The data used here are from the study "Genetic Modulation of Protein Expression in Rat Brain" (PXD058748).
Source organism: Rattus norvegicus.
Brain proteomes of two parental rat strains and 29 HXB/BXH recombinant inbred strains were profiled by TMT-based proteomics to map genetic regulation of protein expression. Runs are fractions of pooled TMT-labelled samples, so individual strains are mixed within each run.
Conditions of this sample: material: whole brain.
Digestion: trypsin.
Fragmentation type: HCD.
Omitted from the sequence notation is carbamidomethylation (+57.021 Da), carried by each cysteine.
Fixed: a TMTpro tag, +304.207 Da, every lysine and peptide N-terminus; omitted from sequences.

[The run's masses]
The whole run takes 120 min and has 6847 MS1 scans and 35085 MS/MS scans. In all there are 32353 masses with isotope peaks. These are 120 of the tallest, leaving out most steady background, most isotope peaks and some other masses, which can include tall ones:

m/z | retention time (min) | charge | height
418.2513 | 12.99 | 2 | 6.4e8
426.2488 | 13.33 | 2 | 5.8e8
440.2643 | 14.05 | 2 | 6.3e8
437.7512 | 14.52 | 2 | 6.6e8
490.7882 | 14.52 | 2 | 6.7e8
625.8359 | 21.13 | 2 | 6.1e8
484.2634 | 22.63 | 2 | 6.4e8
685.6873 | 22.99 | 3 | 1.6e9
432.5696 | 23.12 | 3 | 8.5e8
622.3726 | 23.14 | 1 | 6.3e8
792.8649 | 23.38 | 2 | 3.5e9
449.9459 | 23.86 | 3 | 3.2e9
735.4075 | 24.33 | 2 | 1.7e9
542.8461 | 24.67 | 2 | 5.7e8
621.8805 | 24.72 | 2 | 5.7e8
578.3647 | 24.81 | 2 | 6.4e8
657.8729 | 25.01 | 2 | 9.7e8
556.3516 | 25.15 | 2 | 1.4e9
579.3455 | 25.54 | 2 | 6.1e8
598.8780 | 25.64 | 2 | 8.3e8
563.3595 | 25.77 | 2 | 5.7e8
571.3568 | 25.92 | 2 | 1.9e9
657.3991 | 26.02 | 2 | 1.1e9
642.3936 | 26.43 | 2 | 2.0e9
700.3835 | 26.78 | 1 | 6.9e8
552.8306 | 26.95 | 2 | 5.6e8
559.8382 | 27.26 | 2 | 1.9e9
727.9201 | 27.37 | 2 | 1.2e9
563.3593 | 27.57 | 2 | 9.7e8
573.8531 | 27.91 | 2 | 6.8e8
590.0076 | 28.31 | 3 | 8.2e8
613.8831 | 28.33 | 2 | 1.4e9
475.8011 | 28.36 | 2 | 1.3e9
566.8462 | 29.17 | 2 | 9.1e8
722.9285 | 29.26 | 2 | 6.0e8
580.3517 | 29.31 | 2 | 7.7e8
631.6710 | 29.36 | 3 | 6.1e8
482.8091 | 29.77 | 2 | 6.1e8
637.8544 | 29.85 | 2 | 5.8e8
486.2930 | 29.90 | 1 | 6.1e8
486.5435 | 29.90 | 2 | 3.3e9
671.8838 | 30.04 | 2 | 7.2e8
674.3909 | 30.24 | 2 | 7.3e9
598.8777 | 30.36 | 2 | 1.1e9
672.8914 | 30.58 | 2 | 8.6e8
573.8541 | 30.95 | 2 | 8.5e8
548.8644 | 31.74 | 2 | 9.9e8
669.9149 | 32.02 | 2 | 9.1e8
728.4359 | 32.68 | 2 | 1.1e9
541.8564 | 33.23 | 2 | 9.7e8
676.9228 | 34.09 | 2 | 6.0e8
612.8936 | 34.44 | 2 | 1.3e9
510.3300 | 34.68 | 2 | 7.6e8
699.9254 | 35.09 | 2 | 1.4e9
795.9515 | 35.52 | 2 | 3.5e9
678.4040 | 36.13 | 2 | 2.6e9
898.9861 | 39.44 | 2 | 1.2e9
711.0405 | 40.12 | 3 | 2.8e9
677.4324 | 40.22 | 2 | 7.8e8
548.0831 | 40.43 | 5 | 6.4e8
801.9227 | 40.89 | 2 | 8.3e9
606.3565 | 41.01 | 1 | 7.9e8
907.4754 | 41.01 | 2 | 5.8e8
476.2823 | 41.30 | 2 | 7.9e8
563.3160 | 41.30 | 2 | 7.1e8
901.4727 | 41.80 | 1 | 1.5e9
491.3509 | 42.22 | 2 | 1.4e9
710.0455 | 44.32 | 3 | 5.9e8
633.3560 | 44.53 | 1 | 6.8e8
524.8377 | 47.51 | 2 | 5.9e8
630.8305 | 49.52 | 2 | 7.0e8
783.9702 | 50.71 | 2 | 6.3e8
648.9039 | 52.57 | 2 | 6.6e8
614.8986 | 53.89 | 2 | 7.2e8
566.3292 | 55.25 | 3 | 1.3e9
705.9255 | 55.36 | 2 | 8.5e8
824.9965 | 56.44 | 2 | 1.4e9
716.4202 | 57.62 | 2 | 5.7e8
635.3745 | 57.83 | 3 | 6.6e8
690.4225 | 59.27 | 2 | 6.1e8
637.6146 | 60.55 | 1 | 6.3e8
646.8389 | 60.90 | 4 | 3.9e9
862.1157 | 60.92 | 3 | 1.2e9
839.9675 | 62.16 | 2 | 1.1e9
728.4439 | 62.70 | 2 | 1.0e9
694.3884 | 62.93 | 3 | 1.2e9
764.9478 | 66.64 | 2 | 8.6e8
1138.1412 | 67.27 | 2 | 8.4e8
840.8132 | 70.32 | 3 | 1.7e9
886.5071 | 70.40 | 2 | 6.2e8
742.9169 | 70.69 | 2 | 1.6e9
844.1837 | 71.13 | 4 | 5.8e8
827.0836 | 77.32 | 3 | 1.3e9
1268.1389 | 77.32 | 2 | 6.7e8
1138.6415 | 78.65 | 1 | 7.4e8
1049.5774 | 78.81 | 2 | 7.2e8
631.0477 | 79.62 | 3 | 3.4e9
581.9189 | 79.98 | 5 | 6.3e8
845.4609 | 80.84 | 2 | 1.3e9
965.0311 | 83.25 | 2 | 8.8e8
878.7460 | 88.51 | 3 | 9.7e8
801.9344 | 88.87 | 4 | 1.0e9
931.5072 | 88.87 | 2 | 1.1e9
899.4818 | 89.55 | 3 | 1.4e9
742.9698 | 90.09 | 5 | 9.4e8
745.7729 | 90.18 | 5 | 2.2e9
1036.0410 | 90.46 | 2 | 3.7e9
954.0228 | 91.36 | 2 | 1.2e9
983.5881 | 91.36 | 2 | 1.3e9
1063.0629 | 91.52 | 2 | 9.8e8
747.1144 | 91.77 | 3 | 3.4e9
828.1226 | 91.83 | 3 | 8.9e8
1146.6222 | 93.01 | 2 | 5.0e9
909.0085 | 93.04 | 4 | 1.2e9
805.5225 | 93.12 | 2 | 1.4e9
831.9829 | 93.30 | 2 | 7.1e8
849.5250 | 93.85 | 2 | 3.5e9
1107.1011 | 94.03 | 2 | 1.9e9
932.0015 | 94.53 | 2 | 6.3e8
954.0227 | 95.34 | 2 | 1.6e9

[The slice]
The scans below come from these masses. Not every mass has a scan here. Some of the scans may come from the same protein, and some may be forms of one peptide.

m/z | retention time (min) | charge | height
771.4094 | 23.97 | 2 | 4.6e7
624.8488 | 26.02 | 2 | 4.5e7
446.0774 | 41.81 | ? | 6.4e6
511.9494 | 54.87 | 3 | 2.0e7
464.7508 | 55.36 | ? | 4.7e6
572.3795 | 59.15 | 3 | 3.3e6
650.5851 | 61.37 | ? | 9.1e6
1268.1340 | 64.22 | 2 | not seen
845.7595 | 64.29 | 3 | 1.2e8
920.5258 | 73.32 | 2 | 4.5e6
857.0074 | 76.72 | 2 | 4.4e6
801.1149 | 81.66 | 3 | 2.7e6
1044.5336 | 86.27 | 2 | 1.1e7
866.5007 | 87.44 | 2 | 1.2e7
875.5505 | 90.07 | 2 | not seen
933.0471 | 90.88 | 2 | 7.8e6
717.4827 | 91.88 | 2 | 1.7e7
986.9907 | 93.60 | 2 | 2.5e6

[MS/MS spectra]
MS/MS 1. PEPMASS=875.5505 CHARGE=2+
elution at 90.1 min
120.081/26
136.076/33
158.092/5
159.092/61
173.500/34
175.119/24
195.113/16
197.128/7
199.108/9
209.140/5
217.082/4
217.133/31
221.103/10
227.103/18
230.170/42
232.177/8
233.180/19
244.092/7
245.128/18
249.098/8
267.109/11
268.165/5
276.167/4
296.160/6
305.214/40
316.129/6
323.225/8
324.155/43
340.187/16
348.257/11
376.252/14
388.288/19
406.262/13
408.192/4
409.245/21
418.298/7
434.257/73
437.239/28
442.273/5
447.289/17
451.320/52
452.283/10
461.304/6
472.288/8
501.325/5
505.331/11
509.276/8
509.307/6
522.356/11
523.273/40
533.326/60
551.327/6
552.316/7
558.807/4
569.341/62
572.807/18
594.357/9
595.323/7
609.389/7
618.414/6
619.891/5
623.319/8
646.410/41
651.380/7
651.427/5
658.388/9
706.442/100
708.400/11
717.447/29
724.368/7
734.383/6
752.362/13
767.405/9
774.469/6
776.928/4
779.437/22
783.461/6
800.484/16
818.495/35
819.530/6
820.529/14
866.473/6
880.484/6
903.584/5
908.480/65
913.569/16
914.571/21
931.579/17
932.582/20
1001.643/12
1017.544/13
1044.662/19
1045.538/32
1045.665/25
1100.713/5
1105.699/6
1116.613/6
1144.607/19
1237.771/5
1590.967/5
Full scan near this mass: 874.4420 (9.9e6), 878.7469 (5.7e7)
Sequences that fit:
#1 EVIATLLPSAK [high]
Source protein: Motile sperm domain-containing protein 1 (Mospd1, Q5RJS6)
Peak identities: 451.320 y1 +K | 522.356 y2 +A | 609.389 y3 +S | 706.442 y4 +P | 819.530 y5 +L | 434.257 b1 +E | 533.326 b2 +V | 646.410 b3 +I | 717.447 b4 +A | 818.495 b5 +T | 931.579 b6 +L | 1044.662 b7 +L | 800.484 b5-H2O | 913.569 b6-H2O | 406.262 a1 | 505.331 a2 | 618.414 a3 | 903.584 a6 | 305.214 cleaved tag | 932.582 b6 isotope

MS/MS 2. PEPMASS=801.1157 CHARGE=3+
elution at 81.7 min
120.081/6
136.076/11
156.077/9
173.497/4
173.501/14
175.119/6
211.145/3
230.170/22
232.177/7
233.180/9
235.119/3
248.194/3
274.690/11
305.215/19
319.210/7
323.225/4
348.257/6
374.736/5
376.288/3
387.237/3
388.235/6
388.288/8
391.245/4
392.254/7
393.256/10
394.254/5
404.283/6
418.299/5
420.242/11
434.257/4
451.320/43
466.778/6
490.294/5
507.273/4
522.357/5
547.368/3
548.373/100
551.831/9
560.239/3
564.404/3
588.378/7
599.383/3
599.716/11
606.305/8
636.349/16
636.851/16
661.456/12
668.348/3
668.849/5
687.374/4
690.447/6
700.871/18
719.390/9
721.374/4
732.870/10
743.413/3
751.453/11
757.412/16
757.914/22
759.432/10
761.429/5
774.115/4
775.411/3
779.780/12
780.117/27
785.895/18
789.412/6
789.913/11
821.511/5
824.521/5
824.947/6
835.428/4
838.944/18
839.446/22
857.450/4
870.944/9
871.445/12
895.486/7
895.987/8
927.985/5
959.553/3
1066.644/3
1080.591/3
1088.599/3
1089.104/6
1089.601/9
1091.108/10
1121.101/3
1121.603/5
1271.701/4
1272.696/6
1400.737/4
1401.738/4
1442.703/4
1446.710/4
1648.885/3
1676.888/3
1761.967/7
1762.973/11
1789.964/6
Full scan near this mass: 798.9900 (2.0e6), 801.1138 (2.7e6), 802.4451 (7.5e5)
Sequences that fit:
#1 DSLRPSM[Oxidation]IDELYLPK [high]
Source protein: Serine protease inhibitor A3N (Serpina3n, P09006)
Peak identities: 451.320 y1 +K | 548.373 y2 +P | 274.690 y2^2+ | 661.456 y3 +L | 824.521 y4 +Y | 1066.644 y6 +EL | 420.242 b1 +D | 507.273 b2 +S | 668.348 b9^2+ | 732.870 b10^2+ +E | 789.412 b11^2+ +L | 870.944 b12^2+ +Y | 759.432 b4-NH3 | 1400.737 b10-CH4SO | 1446.710 b10-H2O | 1676.888 b12-CH4SO | 1789.964 b13-CH4SO | 779.780 prec-CH4SO^3+ | 560.239 internal-PSM[Oxidation]ID | 136.076 imm(Y) | 305.215 cleaved tag | 780.117 prec-CH4SO^3+ isotope | 789.913 b11^2+ isotope | 871.445 b12^2+ isotope | 1401.738 b10-CH4SO isotope

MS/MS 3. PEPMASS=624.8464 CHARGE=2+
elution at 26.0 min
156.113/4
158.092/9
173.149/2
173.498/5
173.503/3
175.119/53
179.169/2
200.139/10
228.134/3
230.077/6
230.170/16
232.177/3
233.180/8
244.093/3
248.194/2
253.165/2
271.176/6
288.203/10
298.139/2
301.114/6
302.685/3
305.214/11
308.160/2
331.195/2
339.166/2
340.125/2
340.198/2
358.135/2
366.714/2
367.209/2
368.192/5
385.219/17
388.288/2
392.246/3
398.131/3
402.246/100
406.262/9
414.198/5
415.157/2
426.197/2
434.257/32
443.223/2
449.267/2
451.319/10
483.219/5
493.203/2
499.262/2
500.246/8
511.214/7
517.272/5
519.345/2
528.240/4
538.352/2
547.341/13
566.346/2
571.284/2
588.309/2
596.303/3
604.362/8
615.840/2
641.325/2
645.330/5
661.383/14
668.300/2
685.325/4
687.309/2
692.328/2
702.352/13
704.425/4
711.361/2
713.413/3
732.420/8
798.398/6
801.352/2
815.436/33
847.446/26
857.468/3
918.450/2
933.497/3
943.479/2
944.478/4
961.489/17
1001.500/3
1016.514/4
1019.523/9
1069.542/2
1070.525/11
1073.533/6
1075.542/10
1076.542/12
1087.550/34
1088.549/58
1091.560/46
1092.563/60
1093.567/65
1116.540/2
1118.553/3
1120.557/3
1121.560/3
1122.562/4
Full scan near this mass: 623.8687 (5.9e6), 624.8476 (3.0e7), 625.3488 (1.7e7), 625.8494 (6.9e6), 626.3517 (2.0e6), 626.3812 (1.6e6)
Sequences that fit:
#1 ELGGADNIR [high]
Source protein: ADP-ribosylation factor like GTPase 15 (Arl15, A0ABK0LJG8)
Peak identities: 175.119 y1 +R | 288.203 y2 +I | 402.246 y3 +N | 517.272 y4 +D | 588.309 y5 +A | 645.330 y6 +G | 702.352 y7 +G | 815.436 y8 +L | 434.257 b1 +E | 547.341 b2 +L | 604.362 b3 +G | 661.383 b4 +G | 732.420 b5 +A | 847.446 b6 +D | 961.489 b7 +N | 158.092 y1-NH3 | 271.176 y2-NH3 | 385.219 y3-NH3 | 499.262 y4-H2O | 500.246 y4-NH3 | 571.284 y5-NH3 | 685.325 y7-NH3 | 943.479 b7-H2O | 406.262 a1 | 519.345 a2 | 704.425 a5 | 933.497 a7 | 615.840 prec-H2O^2+ | 200.139 internal-NI-CO | 228.134 internal-NI | 230.077 internal-DN | 244.093 internal-GAD | 301.114 internal-ADN | 358.135 internal-GADN | 414.198 internal-ADNI | 305.214 cleaved tag

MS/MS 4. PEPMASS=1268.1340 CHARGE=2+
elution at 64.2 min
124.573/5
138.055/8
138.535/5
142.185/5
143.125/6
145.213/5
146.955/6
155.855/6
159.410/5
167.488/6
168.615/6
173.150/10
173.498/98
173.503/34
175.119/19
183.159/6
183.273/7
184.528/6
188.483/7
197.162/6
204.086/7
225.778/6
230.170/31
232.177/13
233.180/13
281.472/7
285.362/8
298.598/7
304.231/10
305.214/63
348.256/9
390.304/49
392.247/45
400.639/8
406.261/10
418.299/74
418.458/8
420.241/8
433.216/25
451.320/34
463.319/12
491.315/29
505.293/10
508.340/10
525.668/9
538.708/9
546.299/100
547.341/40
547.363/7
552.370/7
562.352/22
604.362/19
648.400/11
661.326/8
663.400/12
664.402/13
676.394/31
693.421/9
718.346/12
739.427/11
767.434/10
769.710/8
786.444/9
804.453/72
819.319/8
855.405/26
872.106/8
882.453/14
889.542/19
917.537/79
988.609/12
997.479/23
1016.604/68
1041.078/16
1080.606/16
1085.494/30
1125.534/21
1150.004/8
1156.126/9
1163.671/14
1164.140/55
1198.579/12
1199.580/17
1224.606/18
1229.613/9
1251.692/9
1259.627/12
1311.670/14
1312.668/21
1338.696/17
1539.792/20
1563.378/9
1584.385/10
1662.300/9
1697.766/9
Sequences that fit:
#1 IEGYDDQVLITEHGDLGNSR [high]
Source protein: F-actin-capping protein subunit alpha-1 (Capza1, B2GUZ5)
Peak identities: 175.119 y1 +R | 433.216 y4 +GNS | 546.299 y5 +L | 661.326 y6 +D | 718.346 y7 +G | 855.405 y8 +H | 1085.494 y10 +TE | 1198.579 y11 +I | 1311.670 y12 +L | 418.299 b1 +I | 547.341 b2 +E | 604.362 b3 +G | 882.453 b5 +YD | 997.479 b6 +D | 1125.534 b7 +Q | 1224.606 b8 +V | 390.304 a1 | 1259.627 prec-NH3^2+ | 305.214 cleaved tag | 1199.580 y11 isotope | 1312.668 y12 isotope

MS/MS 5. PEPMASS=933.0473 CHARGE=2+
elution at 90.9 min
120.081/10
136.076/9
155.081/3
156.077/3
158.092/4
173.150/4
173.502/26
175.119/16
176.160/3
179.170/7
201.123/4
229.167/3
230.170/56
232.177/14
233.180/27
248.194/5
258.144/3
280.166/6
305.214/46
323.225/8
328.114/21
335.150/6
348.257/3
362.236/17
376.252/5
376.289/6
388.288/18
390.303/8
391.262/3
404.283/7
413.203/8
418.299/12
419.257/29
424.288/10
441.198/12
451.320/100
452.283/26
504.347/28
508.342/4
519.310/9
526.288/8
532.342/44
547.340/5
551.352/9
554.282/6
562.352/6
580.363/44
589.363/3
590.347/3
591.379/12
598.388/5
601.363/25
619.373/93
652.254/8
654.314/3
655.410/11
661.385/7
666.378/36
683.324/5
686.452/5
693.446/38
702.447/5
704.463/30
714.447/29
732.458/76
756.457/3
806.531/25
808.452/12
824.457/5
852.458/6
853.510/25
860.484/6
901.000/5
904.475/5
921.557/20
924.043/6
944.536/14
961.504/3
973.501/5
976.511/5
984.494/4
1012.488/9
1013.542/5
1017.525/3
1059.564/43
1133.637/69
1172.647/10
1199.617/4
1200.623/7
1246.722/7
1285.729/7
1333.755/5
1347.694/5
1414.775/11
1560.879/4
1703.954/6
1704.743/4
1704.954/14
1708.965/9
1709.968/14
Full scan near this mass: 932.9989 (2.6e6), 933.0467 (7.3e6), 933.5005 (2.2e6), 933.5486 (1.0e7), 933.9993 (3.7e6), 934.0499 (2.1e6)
Sequences that fit:
#1 GGLSLPDDILEK [high]
Source protein: A-kinase anchor protein 6 (Akap6, Q9WVC7)
Peak identities: 451.320 y1 +K | 580.363 y2 +E | 693.446 y3 +L | 806.531 y4 +I | 921.557 y5 +D | 1133.637 y7 +PD | 1246.722 y8 +L | 1333.755 y9 +S | 362.236 b1 +G | 419.257 b2 +G | 532.342 b3 +L | 619.373 b4 +S | 732.458 b5 +L | 944.536 b7 +PD | 1059.564 b8 +D | 1172.647 b9 +I | 1285.729 b10 +L | 1414.775 b11 +E | 562.352 y2-H2O | 601.363 b4-H2O | 714.447 b5-H2O | 391.262 a2 | 504.347 a3 | 591.379 a4 | 704.463 a5 | 924.043 prec-H2O^2+ | 201.123 internal-LS | 258.144 internal-GLS | 328.114 internal-PDD | 413.203 internal-SLPD | 441.198 internal-LPDD | 554.282 internal-PDDIL | 683.324 internal-PDDILE | 305.214 cleaved tag

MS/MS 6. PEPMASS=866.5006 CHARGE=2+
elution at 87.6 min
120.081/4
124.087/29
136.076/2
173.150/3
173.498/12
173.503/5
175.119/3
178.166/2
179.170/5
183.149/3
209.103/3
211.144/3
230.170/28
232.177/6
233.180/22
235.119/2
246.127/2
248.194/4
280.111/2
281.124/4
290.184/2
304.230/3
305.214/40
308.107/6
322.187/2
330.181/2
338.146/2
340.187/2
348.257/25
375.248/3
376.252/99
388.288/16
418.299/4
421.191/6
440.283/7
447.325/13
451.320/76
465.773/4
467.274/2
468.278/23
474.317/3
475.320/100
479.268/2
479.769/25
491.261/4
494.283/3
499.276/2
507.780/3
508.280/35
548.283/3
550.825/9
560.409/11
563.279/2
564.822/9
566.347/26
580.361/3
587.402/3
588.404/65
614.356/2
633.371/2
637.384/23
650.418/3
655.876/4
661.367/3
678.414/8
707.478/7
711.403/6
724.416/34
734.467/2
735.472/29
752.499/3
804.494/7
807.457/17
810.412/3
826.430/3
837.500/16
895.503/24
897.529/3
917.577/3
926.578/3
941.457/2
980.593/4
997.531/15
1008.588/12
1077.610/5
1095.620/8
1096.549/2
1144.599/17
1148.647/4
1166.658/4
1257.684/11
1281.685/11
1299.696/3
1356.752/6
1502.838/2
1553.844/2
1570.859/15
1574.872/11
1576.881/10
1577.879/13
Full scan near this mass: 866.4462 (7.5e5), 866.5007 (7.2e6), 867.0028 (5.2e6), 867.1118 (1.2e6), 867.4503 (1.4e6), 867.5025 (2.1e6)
Sequences that fit:
#1 AVIFCLSADK [high]
Source protein: Destrin (Dstn, Q7M0E3)
Peak identities: 451.320 y1 +K | 566.347 y2 +D | 637.384 y3 +A | 724.416 y4 +S | 837.500 y5 +L | 997.531 y6 +C | 1144.599 y7 +F | 1257.684 y8 +I | 1356.752 y9 +V | 376.252 b1 +A | 475.320 b2 +V | 588.404 b3 +I | 735.472 b4 +F | 895.503 b5 +C | 1008.588 b6 +L | 1095.620 b7 +S | 1166.658 b8 +A | 1281.685 b9 +D | 1077.610 b7-H2O | 1148.647 b8-H2O | 348.257 a1 | 447.325 a2 | 560.409 a3 | 707.478 a4 | 980.593 a6 | 280.111 internal-FC-CO | 308.107 internal-FC | 421.191 internal-IFC | 120.081 imm(F) | 305.214 cleaved tag

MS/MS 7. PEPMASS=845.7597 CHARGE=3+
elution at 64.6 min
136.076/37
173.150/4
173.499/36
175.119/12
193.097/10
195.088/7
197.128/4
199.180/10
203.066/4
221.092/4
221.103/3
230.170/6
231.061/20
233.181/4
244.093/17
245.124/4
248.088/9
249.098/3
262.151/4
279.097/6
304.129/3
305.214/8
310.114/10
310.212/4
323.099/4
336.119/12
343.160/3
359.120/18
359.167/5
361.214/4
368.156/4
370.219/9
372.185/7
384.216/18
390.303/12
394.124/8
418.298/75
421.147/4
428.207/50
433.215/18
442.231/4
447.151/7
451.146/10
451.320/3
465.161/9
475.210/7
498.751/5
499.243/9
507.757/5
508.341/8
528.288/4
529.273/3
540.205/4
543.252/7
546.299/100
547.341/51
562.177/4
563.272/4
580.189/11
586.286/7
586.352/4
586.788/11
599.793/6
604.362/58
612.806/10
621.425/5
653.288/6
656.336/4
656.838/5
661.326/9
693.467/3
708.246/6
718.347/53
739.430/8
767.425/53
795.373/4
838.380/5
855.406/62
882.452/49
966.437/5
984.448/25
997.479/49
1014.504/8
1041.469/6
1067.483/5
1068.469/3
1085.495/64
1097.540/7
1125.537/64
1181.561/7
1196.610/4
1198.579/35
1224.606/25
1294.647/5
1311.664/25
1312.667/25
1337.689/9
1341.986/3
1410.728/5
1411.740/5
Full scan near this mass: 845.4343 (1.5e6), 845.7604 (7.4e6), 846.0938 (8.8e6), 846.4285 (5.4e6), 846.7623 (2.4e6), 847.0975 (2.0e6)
The same neutral mass as scan 4, in a different charge state and at about the same time. Recurring here: scan 4's y4, y5, y6, y7, y8, y10, y11 and y12.
Sequences that fit:
#1 IEGYDDQVLITEHGDLGNSR [high]
Source protein: F-actin-capping protein subunit alpha-1 (Capza1, B2GUZ5)
Peak identities: 175.119 y1 +R | 262.151 y2 +S | 433.215 y4 +GN | 546.299 y5 +L | 661.326 y6 +D | 718.347 y7 +G | 855.406 y8 +H | 428.207 y8^2+ | 984.448 y9 +E | 1085.495 y10 +T | 543.252 y10^2+ | 1198.579 y11 +I | 599.793 y11^2+ | 1311.664 y12 +L | 656.336 y12^2+ | 1410.728 y13 +V | 418.298 b1 +I | 547.341 b2 +E | 604.362 b3 +G | 767.425 b4 +Y | 882.452 b5 +D | 997.479 b6 +D | 1125.537 b7 +Q | 1224.606 b8 +V | 1337.689 b9 +L | 245.124 y2-NH3 | 359.167 y3-NH3 | 528.288 y5-H2O | 529.273 y5-NH3 | 838.380 y8-NH3 | 966.437 y9-H2O | 1067.483 y10-H2O | 1068.469 y10-NH3 | 1181.561 y11-NH3 | 1294.647 y12-NH3 | 586.352 b3-H2O | 390.303 a1 | 739.430 a4 | 1097.540 a7 | 1196.610 a8 | 193.097 internal-GY-CO | 195.088 internal-HG | 203.066 internal-DD-CO | 221.092 internal-GY | 231.061 internal-DD | 244.093 internal-DQ | 279.097 internal-YD | 310.114 internal-HGD | 336.119 internal-GYD | 343.160 internal-DQV | 359.120 internal-DDQ | 368.156 internal-TEH | 372.185 internal-LGNS | 394.124 internal-YDD | 451.146 internal-GYDD | 465.161 internal-EGYD | 136.076 imm(Y) | 305.214 cleaved tag | 656.838 y12^2+ isotope | 1312.667 y12 isotope | 1411.740 y13 isotope

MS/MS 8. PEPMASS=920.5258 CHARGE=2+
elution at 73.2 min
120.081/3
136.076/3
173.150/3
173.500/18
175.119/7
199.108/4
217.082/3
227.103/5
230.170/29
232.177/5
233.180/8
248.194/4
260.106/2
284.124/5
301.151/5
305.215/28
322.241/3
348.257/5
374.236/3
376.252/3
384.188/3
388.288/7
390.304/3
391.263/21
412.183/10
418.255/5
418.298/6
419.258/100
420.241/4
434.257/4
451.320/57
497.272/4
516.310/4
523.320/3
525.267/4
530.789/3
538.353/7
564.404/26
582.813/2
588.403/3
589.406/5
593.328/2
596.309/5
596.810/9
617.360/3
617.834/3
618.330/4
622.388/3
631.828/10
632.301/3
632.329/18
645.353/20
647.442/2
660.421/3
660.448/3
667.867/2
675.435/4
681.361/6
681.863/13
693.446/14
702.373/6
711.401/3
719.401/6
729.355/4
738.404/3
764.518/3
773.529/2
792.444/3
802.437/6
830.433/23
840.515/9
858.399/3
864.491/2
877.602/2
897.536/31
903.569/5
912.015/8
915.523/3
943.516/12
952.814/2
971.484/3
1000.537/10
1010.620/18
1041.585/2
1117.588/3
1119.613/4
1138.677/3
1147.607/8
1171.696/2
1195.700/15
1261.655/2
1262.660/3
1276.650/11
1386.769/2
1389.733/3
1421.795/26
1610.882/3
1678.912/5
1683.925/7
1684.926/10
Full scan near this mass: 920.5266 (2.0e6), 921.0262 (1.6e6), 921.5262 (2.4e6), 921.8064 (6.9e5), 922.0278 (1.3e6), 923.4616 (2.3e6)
Sequences that fit:
#1 NPEGQLGFELK [high]
Source protein: Membrane-associated guanylate kinase, WW and PDZ domain-containing protein 2 (Magi2, O88382)
Peak identities: 451.320 y1 +K | 564.404 y2 +L | 693.446 y3 +E | 840.515 y4 +F | 897.536 y5 +G | 1010.620 y6 +L | 1138.677 y7 +Q | 1195.700 y8 +G | 1421.795 y10 +PE | 711.401 y10^2+ | 419.258 b1 +N | 516.310 b2 +P | 645.353 b3 +E | 702.373 b4 +G | 830.433 b5 +Q | 943.516 b6 +L | 1000.537 b7 +G | 1147.607 b8 +F | 1276.650 b9 +E | 1389.733 b10 +L | 675.435 y3-H2O | 391.263 a1 | 617.360 a3 | 802.437 a5 | 915.523 a6 | 1119.613 a8 | 912.015 prec-NH3^2+ | 199.108 internal-PE-CO | 227.103 internal-PE | 284.124 internal-PEG | 412.183 internal-PEGQ | 525.267 internal-PEGQL | 120.081 imm(F) | 305.215 cleaved tag

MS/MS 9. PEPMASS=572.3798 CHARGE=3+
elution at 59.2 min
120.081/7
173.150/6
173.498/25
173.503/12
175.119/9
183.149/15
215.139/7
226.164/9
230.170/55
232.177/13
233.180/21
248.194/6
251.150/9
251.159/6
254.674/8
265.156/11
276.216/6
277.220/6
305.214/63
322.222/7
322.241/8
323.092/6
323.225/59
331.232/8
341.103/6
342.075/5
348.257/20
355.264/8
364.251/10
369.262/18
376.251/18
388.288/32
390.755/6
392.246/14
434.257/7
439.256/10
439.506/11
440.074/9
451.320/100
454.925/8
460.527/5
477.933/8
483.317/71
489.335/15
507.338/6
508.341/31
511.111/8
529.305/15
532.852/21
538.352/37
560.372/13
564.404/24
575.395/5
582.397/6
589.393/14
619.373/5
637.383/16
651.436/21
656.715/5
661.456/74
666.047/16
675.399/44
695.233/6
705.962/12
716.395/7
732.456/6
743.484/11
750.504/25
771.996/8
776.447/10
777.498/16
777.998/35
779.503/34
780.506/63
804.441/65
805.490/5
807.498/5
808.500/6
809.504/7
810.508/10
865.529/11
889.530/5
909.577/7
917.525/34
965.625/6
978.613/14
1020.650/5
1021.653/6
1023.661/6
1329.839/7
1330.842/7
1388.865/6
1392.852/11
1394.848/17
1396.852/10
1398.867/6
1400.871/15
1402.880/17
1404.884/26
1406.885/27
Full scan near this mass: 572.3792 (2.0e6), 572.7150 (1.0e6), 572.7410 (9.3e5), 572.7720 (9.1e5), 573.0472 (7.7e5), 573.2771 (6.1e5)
Sequences that fit:
#1 KLDVLSK [high]
Source protein: Ankyrin repeat domain containing 50 (Ankrd50, F1LWB9)
Peak identities: 451.320 y1 +K | 226.164 y1^2+ | 538.352 y2 +S | 651.436 y3 +L | 750.504 y4 +V | 865.529 y5 +D | 978.613 y6 +L | 369.262 b1^2+ +K | 965.625 b3 +LD | 483.317 b3^2+ | 532.852 b4^2+ +V | 589.393 b5^2+ +L | 305.214 cleaved tag

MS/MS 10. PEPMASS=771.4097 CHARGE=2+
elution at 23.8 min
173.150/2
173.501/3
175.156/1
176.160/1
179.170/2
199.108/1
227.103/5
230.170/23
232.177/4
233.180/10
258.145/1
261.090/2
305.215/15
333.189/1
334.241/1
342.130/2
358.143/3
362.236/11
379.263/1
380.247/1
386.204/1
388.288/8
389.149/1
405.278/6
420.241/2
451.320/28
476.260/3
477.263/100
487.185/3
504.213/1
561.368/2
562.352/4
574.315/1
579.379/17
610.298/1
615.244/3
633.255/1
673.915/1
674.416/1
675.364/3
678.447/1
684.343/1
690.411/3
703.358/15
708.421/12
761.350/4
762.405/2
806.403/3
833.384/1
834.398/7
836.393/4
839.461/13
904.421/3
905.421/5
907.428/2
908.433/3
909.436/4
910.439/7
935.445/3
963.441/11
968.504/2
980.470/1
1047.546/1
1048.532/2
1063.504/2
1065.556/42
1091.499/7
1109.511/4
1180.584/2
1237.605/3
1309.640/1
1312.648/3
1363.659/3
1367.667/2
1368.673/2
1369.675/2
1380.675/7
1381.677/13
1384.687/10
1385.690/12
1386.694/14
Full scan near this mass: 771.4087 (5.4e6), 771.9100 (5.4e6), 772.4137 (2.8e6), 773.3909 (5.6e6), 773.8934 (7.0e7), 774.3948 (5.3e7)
Sequences that fit:
#1 GDPEMEQK [high]
Source protein: Phosphoribosylformylglycinamidine synthase (Pfas, D4AB17)
Peak identities: 451.320 y1 +K | 579.379 y2 +Q | 708.421 y3 +E | 839.461 y4 +M | 968.504 y5 +E | 1065.556 y6 +P | 1180.584 y7 +D | 362.236 b1 +G | 477.263 b2 +D | 574.315 b3 +P | 703.358 b4 +E | 834.398 b5 +M | 963.441 b6 +E | 1091.499 b7 +Q | 561.368 y2-H2O | 562.352 y2-NH3 | 690.411 y3-H2O | 1047.546 y6-H2O | 1048.532 y6-NH3 | 334.241 a1 | 675.364 a4 | 806.403 a5 | 935.445 a6 | 1063.504 a7 | 762.405 prec-H2O^2+ | 199.108 internal-PE-CO | 227.103 internal-PE | 261.090 internal-EM | 342.130 internal-DPE | 358.143 internal-PEM | 389.149 internal-MEQ | 487.185 internal-PEME | 615.244 internal-PEMEQ | 305.215 cleaved tag

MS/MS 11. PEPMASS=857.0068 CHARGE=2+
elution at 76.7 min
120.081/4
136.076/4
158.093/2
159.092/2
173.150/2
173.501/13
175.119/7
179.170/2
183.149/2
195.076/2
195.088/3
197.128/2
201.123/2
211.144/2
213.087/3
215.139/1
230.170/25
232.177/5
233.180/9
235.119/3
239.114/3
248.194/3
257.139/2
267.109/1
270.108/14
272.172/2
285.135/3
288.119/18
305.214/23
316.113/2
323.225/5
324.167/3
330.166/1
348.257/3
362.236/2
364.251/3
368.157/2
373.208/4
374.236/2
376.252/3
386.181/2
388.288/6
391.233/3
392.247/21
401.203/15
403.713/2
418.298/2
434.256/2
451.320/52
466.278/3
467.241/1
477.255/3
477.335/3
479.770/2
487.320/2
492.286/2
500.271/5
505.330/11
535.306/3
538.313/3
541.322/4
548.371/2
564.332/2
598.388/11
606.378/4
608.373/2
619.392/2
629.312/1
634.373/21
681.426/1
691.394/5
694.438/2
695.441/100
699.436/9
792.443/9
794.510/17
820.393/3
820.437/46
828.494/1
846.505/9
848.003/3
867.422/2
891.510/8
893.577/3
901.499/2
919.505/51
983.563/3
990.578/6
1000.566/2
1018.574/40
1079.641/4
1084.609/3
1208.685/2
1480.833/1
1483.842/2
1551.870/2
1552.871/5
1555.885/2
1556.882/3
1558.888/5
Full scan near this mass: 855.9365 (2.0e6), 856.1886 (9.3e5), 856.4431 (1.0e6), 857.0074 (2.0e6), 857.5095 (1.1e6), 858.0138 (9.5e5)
Sequences that fit:
#1 SLEGEVVPFK [high]
Source protein: Cytoplasmic dynein 2 heavy chain 1 (Dync2h1, Q9JJ79)
Peak identities: 451.320 y1 +K | 598.388 y2 +F | 695.441 y3 +P | 794.510 y4 +V | 893.577 y5 +V | 1079.641 y7 +GE | 1208.685 y8 +E | 392.247 b1 +S | 505.330 b2 +L | 634.373 b3 +E | 691.394 b4 +G | 820.437 b5 +E | 919.505 b6 +V | 1018.574 b7 +V | 487.320 b2-H2O | 901.499 b6-H2O | 1000.566 b7-H2O | 364.251 a1 | 477.335 a2 | 606.378 a3 | 792.443 a5 | 891.510 a6 | 990.578 a7 | 848.003 prec-H2O^2+ | 197.128 internal-VP | 316.113 internal-EGE | 120.081 imm(F) | 305.214 cleaved tag

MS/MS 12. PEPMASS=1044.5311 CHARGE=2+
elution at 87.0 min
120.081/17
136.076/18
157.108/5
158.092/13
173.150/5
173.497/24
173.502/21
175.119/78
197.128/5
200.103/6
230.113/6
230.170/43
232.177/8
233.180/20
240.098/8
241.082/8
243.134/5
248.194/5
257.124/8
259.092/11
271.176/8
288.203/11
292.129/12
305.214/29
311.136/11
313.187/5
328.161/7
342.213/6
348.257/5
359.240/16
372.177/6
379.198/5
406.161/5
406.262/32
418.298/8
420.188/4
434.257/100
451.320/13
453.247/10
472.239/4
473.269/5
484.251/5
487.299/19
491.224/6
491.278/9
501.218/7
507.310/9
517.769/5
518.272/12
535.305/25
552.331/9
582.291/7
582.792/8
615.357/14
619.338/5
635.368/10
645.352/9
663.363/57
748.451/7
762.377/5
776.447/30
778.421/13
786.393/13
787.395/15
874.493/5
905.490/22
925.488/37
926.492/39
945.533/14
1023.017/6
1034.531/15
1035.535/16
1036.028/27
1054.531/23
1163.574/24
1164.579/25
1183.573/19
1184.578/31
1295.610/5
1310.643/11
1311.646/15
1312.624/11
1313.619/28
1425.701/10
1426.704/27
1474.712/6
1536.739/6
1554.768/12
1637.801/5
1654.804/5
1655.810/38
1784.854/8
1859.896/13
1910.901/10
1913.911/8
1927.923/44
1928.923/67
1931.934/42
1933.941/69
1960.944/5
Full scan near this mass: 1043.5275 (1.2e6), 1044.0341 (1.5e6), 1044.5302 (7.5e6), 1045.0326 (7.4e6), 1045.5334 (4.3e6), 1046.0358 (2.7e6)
Sequences that fit:
#1 ETQLEEEFYQQALR [high]
Source protein: Serine--tRNA ligase, mitochondrial (Sars2, D3ZM09)
Peak identities: 175.119 y1 +R | 288.203 y2 +L | 359.240 y3 +A | 487.299 y4 +Q | 615.357 y5 +Q | 778.421 y6 +Y | 925.488 y7 +F | 1054.531 y8 +E | 1183.573 y9 +E | 1312.624 y10 +E | 1425.701 y11 +L | 1654.804 y13 +TQ | 434.257 b1 +E | 535.305 b2 +T | 663.363 b3 +Q | 776.447 b4 +L | 905.490 b5 +E | 1034.531 b6 +E | 1163.574 b7 +E | 1310.643 b8 +F | 157.108 y1-H2O | 158.092 y1-NH3 | 271.176 y2-NH3 | 342.213 y3-NH3 | 1536.739 y12-NH3 | 645.352 b3-H2O | 406.262 a1 | 507.310 a2 | 635.368 a3 | 748.451 a4 | 1035.535 prec-H2O^2+ | 1036.028 prec-NH3^2+ | 200.103 internal-QA | 230.113 internal-TQ | 241.082 internal-EE-H2O | 243.134 internal-LE | 257.124 internal-QQ | 259.092 internal-EE | 292.129 internal-YQ | 313.187 internal-QAL | 328.161 internal-QQA | 372.177 internal-LEE | 406.161 internal-EEF | 420.188 internal-YQQ | 472.239 internal-TQLE | 491.224 internal-YQQA | 501.218 internal-LEEE | 120.081 imm(F) | 136.076 imm(Y) | 305.214 cleaved tag | 926.492 y7 isotope | 1164.579 b7 isotope | 1311.646 b8 isotope

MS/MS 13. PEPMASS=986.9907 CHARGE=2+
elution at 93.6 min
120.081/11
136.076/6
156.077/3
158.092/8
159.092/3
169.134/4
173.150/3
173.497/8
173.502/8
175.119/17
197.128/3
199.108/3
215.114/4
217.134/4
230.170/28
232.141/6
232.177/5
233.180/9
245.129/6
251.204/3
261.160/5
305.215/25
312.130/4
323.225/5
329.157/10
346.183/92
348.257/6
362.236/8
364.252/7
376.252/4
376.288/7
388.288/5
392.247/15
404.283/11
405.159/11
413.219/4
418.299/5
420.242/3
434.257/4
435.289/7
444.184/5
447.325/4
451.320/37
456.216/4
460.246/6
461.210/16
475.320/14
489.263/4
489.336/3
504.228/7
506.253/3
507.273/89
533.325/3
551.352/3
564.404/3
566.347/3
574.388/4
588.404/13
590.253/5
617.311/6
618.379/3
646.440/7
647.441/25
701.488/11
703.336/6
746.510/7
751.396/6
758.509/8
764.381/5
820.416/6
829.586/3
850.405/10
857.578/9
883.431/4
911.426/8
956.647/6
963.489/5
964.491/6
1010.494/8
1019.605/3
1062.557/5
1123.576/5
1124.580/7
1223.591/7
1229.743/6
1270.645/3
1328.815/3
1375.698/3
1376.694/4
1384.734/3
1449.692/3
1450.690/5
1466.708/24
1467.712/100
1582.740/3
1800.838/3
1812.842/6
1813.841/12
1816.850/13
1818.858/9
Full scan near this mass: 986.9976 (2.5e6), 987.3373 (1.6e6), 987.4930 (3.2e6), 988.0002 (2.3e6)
Sequences that fit:
#1 SDPFCVLFIEDNGR [high]
Source protein: Copine-2 (Cpne2, F1M1L9)
Peak identities: 175.119 y1 +R | 232.141 y2 +G | 346.183 y3 +N | 461.210 y4 +D | 590.253 y5 +E | 703.336 y6 +I | 850.405 y7 +F | 963.489 y8 +L | 1062.557 y9 +V | 1466.708 y12 +PFC | 392.247 b1 +S | 507.273 b2 +D | 751.396 b4 +PF | 911.426 b5 +C | 1010.494 b6 +V | 1123.576 b7 +L | 1270.645 b8 +F | 158.092 y1-NH3 | 215.114 y2-NH3 | 329.157 y3-NH3 | 444.184 y4-NH3 | 1449.692 y12-NH3 | 489.263 b2-H2O | 364.252 a1 | 883.431 a5 | 405.159 internal-PFC | 504.228 internal-PFCV | 617.311 internal-PFCVL | 764.381 internal-PFCVLF | 120.081 imm(F) | 305.215 cleaved tag | 1450.690 y12-NH3 isotope

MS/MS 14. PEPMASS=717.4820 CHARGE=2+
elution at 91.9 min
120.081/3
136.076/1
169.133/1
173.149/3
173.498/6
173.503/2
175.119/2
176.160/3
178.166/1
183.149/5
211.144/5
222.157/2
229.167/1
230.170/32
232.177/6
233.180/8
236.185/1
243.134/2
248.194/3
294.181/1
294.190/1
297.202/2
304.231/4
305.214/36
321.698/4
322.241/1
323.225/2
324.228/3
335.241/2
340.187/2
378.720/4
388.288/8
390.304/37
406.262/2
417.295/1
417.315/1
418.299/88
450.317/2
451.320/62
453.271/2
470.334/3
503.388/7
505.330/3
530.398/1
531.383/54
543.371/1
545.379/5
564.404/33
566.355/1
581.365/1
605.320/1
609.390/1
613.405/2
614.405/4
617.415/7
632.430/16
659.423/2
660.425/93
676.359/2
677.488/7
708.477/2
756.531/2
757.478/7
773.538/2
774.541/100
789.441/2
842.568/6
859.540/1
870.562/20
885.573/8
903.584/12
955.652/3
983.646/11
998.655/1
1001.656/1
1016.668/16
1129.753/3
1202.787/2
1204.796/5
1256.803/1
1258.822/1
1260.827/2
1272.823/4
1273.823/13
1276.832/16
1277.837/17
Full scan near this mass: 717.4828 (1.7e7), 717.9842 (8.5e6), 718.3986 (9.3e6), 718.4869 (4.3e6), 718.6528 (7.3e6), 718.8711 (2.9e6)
Sequences that fit:
#1 LLEPLLK [medium]
#2 LIEPLIK [very low]
Source protein: Proenkephalin-B (Pdyn, P06300) (or a close relative)
Peak identities for the first candidate: 451.320 y1 +K | 564.404 y2 +L | 677.488 y3 +L | 774.541 y4 +P | 903.584 y5 +E | 1016.668 y6 +L | 418.299 b1 +L | 531.383 b2 +L | 660.425 b3 +E | 757.478 b4 +P | 870.562 b5 +L | 983.646 b6 +L | 756.531 y4-H2O | 885.573 y5-H2O | 998.655 y6-H2O | 390.304 a1 | 503.388 a2 | 632.430 a3 | 842.568 a5 | 955.652 a6 | 708.477 prec-H2O^2+ | 183.149 internal-PL-CO | 211.144 internal-PL | 243.134 internal-LE | 324.228 internal-PLL | 340.187 internal-LEP | 453.271 internal-LEPL | 305.214 cleaved tag

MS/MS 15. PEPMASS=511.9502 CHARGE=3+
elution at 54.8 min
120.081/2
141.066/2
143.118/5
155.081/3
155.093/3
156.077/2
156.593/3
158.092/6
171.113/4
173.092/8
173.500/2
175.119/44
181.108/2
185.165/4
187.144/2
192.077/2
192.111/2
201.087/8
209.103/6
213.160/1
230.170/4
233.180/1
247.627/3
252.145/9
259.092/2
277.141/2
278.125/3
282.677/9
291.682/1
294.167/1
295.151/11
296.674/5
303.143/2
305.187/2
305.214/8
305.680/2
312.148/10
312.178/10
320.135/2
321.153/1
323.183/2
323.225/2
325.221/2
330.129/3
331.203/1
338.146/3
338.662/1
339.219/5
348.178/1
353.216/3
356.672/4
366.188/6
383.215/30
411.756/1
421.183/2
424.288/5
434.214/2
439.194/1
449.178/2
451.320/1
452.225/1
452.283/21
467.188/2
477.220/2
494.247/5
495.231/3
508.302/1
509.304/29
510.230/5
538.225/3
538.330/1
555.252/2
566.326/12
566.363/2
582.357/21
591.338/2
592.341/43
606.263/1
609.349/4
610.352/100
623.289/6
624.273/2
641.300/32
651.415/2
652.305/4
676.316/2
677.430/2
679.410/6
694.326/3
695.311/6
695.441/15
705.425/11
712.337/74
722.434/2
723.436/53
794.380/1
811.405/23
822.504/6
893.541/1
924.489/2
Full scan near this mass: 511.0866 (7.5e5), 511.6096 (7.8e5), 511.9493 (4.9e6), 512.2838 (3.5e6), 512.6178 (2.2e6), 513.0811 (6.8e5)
Sequences that fit:
#1 FGTLVAEEAHR [high]
Source protein: ATP-binding cassette sub-family D member 2 (Abcd2, Q9QY44)
Peak identities: 175.119 y1 +R | 312.178 y2 +H | 156.593 y2^2+ | 383.215 y3 +A | 192.111 y3^2+ | 641.300 y5 +EE | 321.153 y5^2+ | 712.337 y6 +A | 356.672 y6^2+ | 811.405 y7 +V | 924.489 y8 +L | 452.283 b1 +F | 509.304 b2 +G | 610.352 b3 +T | 723.436 b4 +L | 822.504 b5 +V | 893.541 b6 +A | 158.092 y1-NH3 | 294.167 y2-H2O | 295.151 y2-NH3 | 366.188 y3-NH3 | 494.247 y4-H2O | 495.231 y4-NH3 | 247.627 y4-H2O^2+ | 623.289 y5-H2O | 624.273 y5-NH3 | 312.148 y5-H2O^2+ | 694.326 y6-H2O | 695.311 y6-NH3 | 794.380 y7-NH3 | 592.341 b3-H2O | 705.425 b4-H2O | 424.288 a1 | 582.357 a3 | 695.441 a4 | 143.118 internal-VA-CO | 171.113 internal-VA | 173.092 internal-AE-CO | 181.108 internal-AH-CO | 185.165 internal-LV-CO | 201.087 internal-AE | 209.103 internal-AH | 213.160 internal-LV | 259.092 internal-EE | 320.135 internal-EAH-H2O | 330.129 internal-AEE | 338.146 internal-EAH | 467.188 internal-EEAH | 120.081 imm(F) | 305.214 cleaved tag

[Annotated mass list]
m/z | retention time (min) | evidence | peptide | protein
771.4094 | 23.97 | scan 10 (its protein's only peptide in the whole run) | GDPEMEQK | Pfas (rests on one peptide)
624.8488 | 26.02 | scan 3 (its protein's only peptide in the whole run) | ELGGADNIR | Arl15 (rests on one peptide)
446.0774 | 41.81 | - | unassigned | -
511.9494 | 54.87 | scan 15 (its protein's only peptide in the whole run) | FGTLVAEEAHR | Abcd2 (rests on one peptide)
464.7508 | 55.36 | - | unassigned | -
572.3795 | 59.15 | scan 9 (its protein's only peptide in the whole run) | KLDVLSK | Ankrd50 (rests on one peptide)
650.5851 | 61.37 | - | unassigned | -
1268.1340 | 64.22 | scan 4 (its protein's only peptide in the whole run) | IEGYDDQVLITEHGDLGNSR | Capza1 (rests on one peptide)
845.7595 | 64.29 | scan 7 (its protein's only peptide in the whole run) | IEGYDDQVLITEHGDLGNSR | Capza1 (rests on one peptide)
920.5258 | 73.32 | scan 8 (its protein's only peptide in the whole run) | NPEGQLGFELK | Magi2 (rests on one peptide)
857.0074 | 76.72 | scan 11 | SLEGEVVPFK | Dync2h1
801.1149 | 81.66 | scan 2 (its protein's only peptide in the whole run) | DSLRPSM[Oxidation]IDELYLPK | Serpina3n (rests on one peptide)
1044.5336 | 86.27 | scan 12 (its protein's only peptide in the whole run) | ETQLEEEFYQQALR | Sars2 (rests on one peptide)
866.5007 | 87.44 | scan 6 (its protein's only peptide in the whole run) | AVIFCLSADK | Dstn (rests on one peptide)
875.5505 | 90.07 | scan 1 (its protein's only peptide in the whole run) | EVIATLLPSAK | Mospd1 (rests on one peptide)
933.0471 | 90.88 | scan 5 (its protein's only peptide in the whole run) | GGLSLPDDILEK | Akap6 (rests on one peptide)
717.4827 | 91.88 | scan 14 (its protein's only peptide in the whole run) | LLEPLLK (I or L uncertain) | Pdyn (or a close relative) (rests on one peptide)
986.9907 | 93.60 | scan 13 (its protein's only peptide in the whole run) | SDPFCVLFIEDNGR | Cpne2 (rests on one peptide)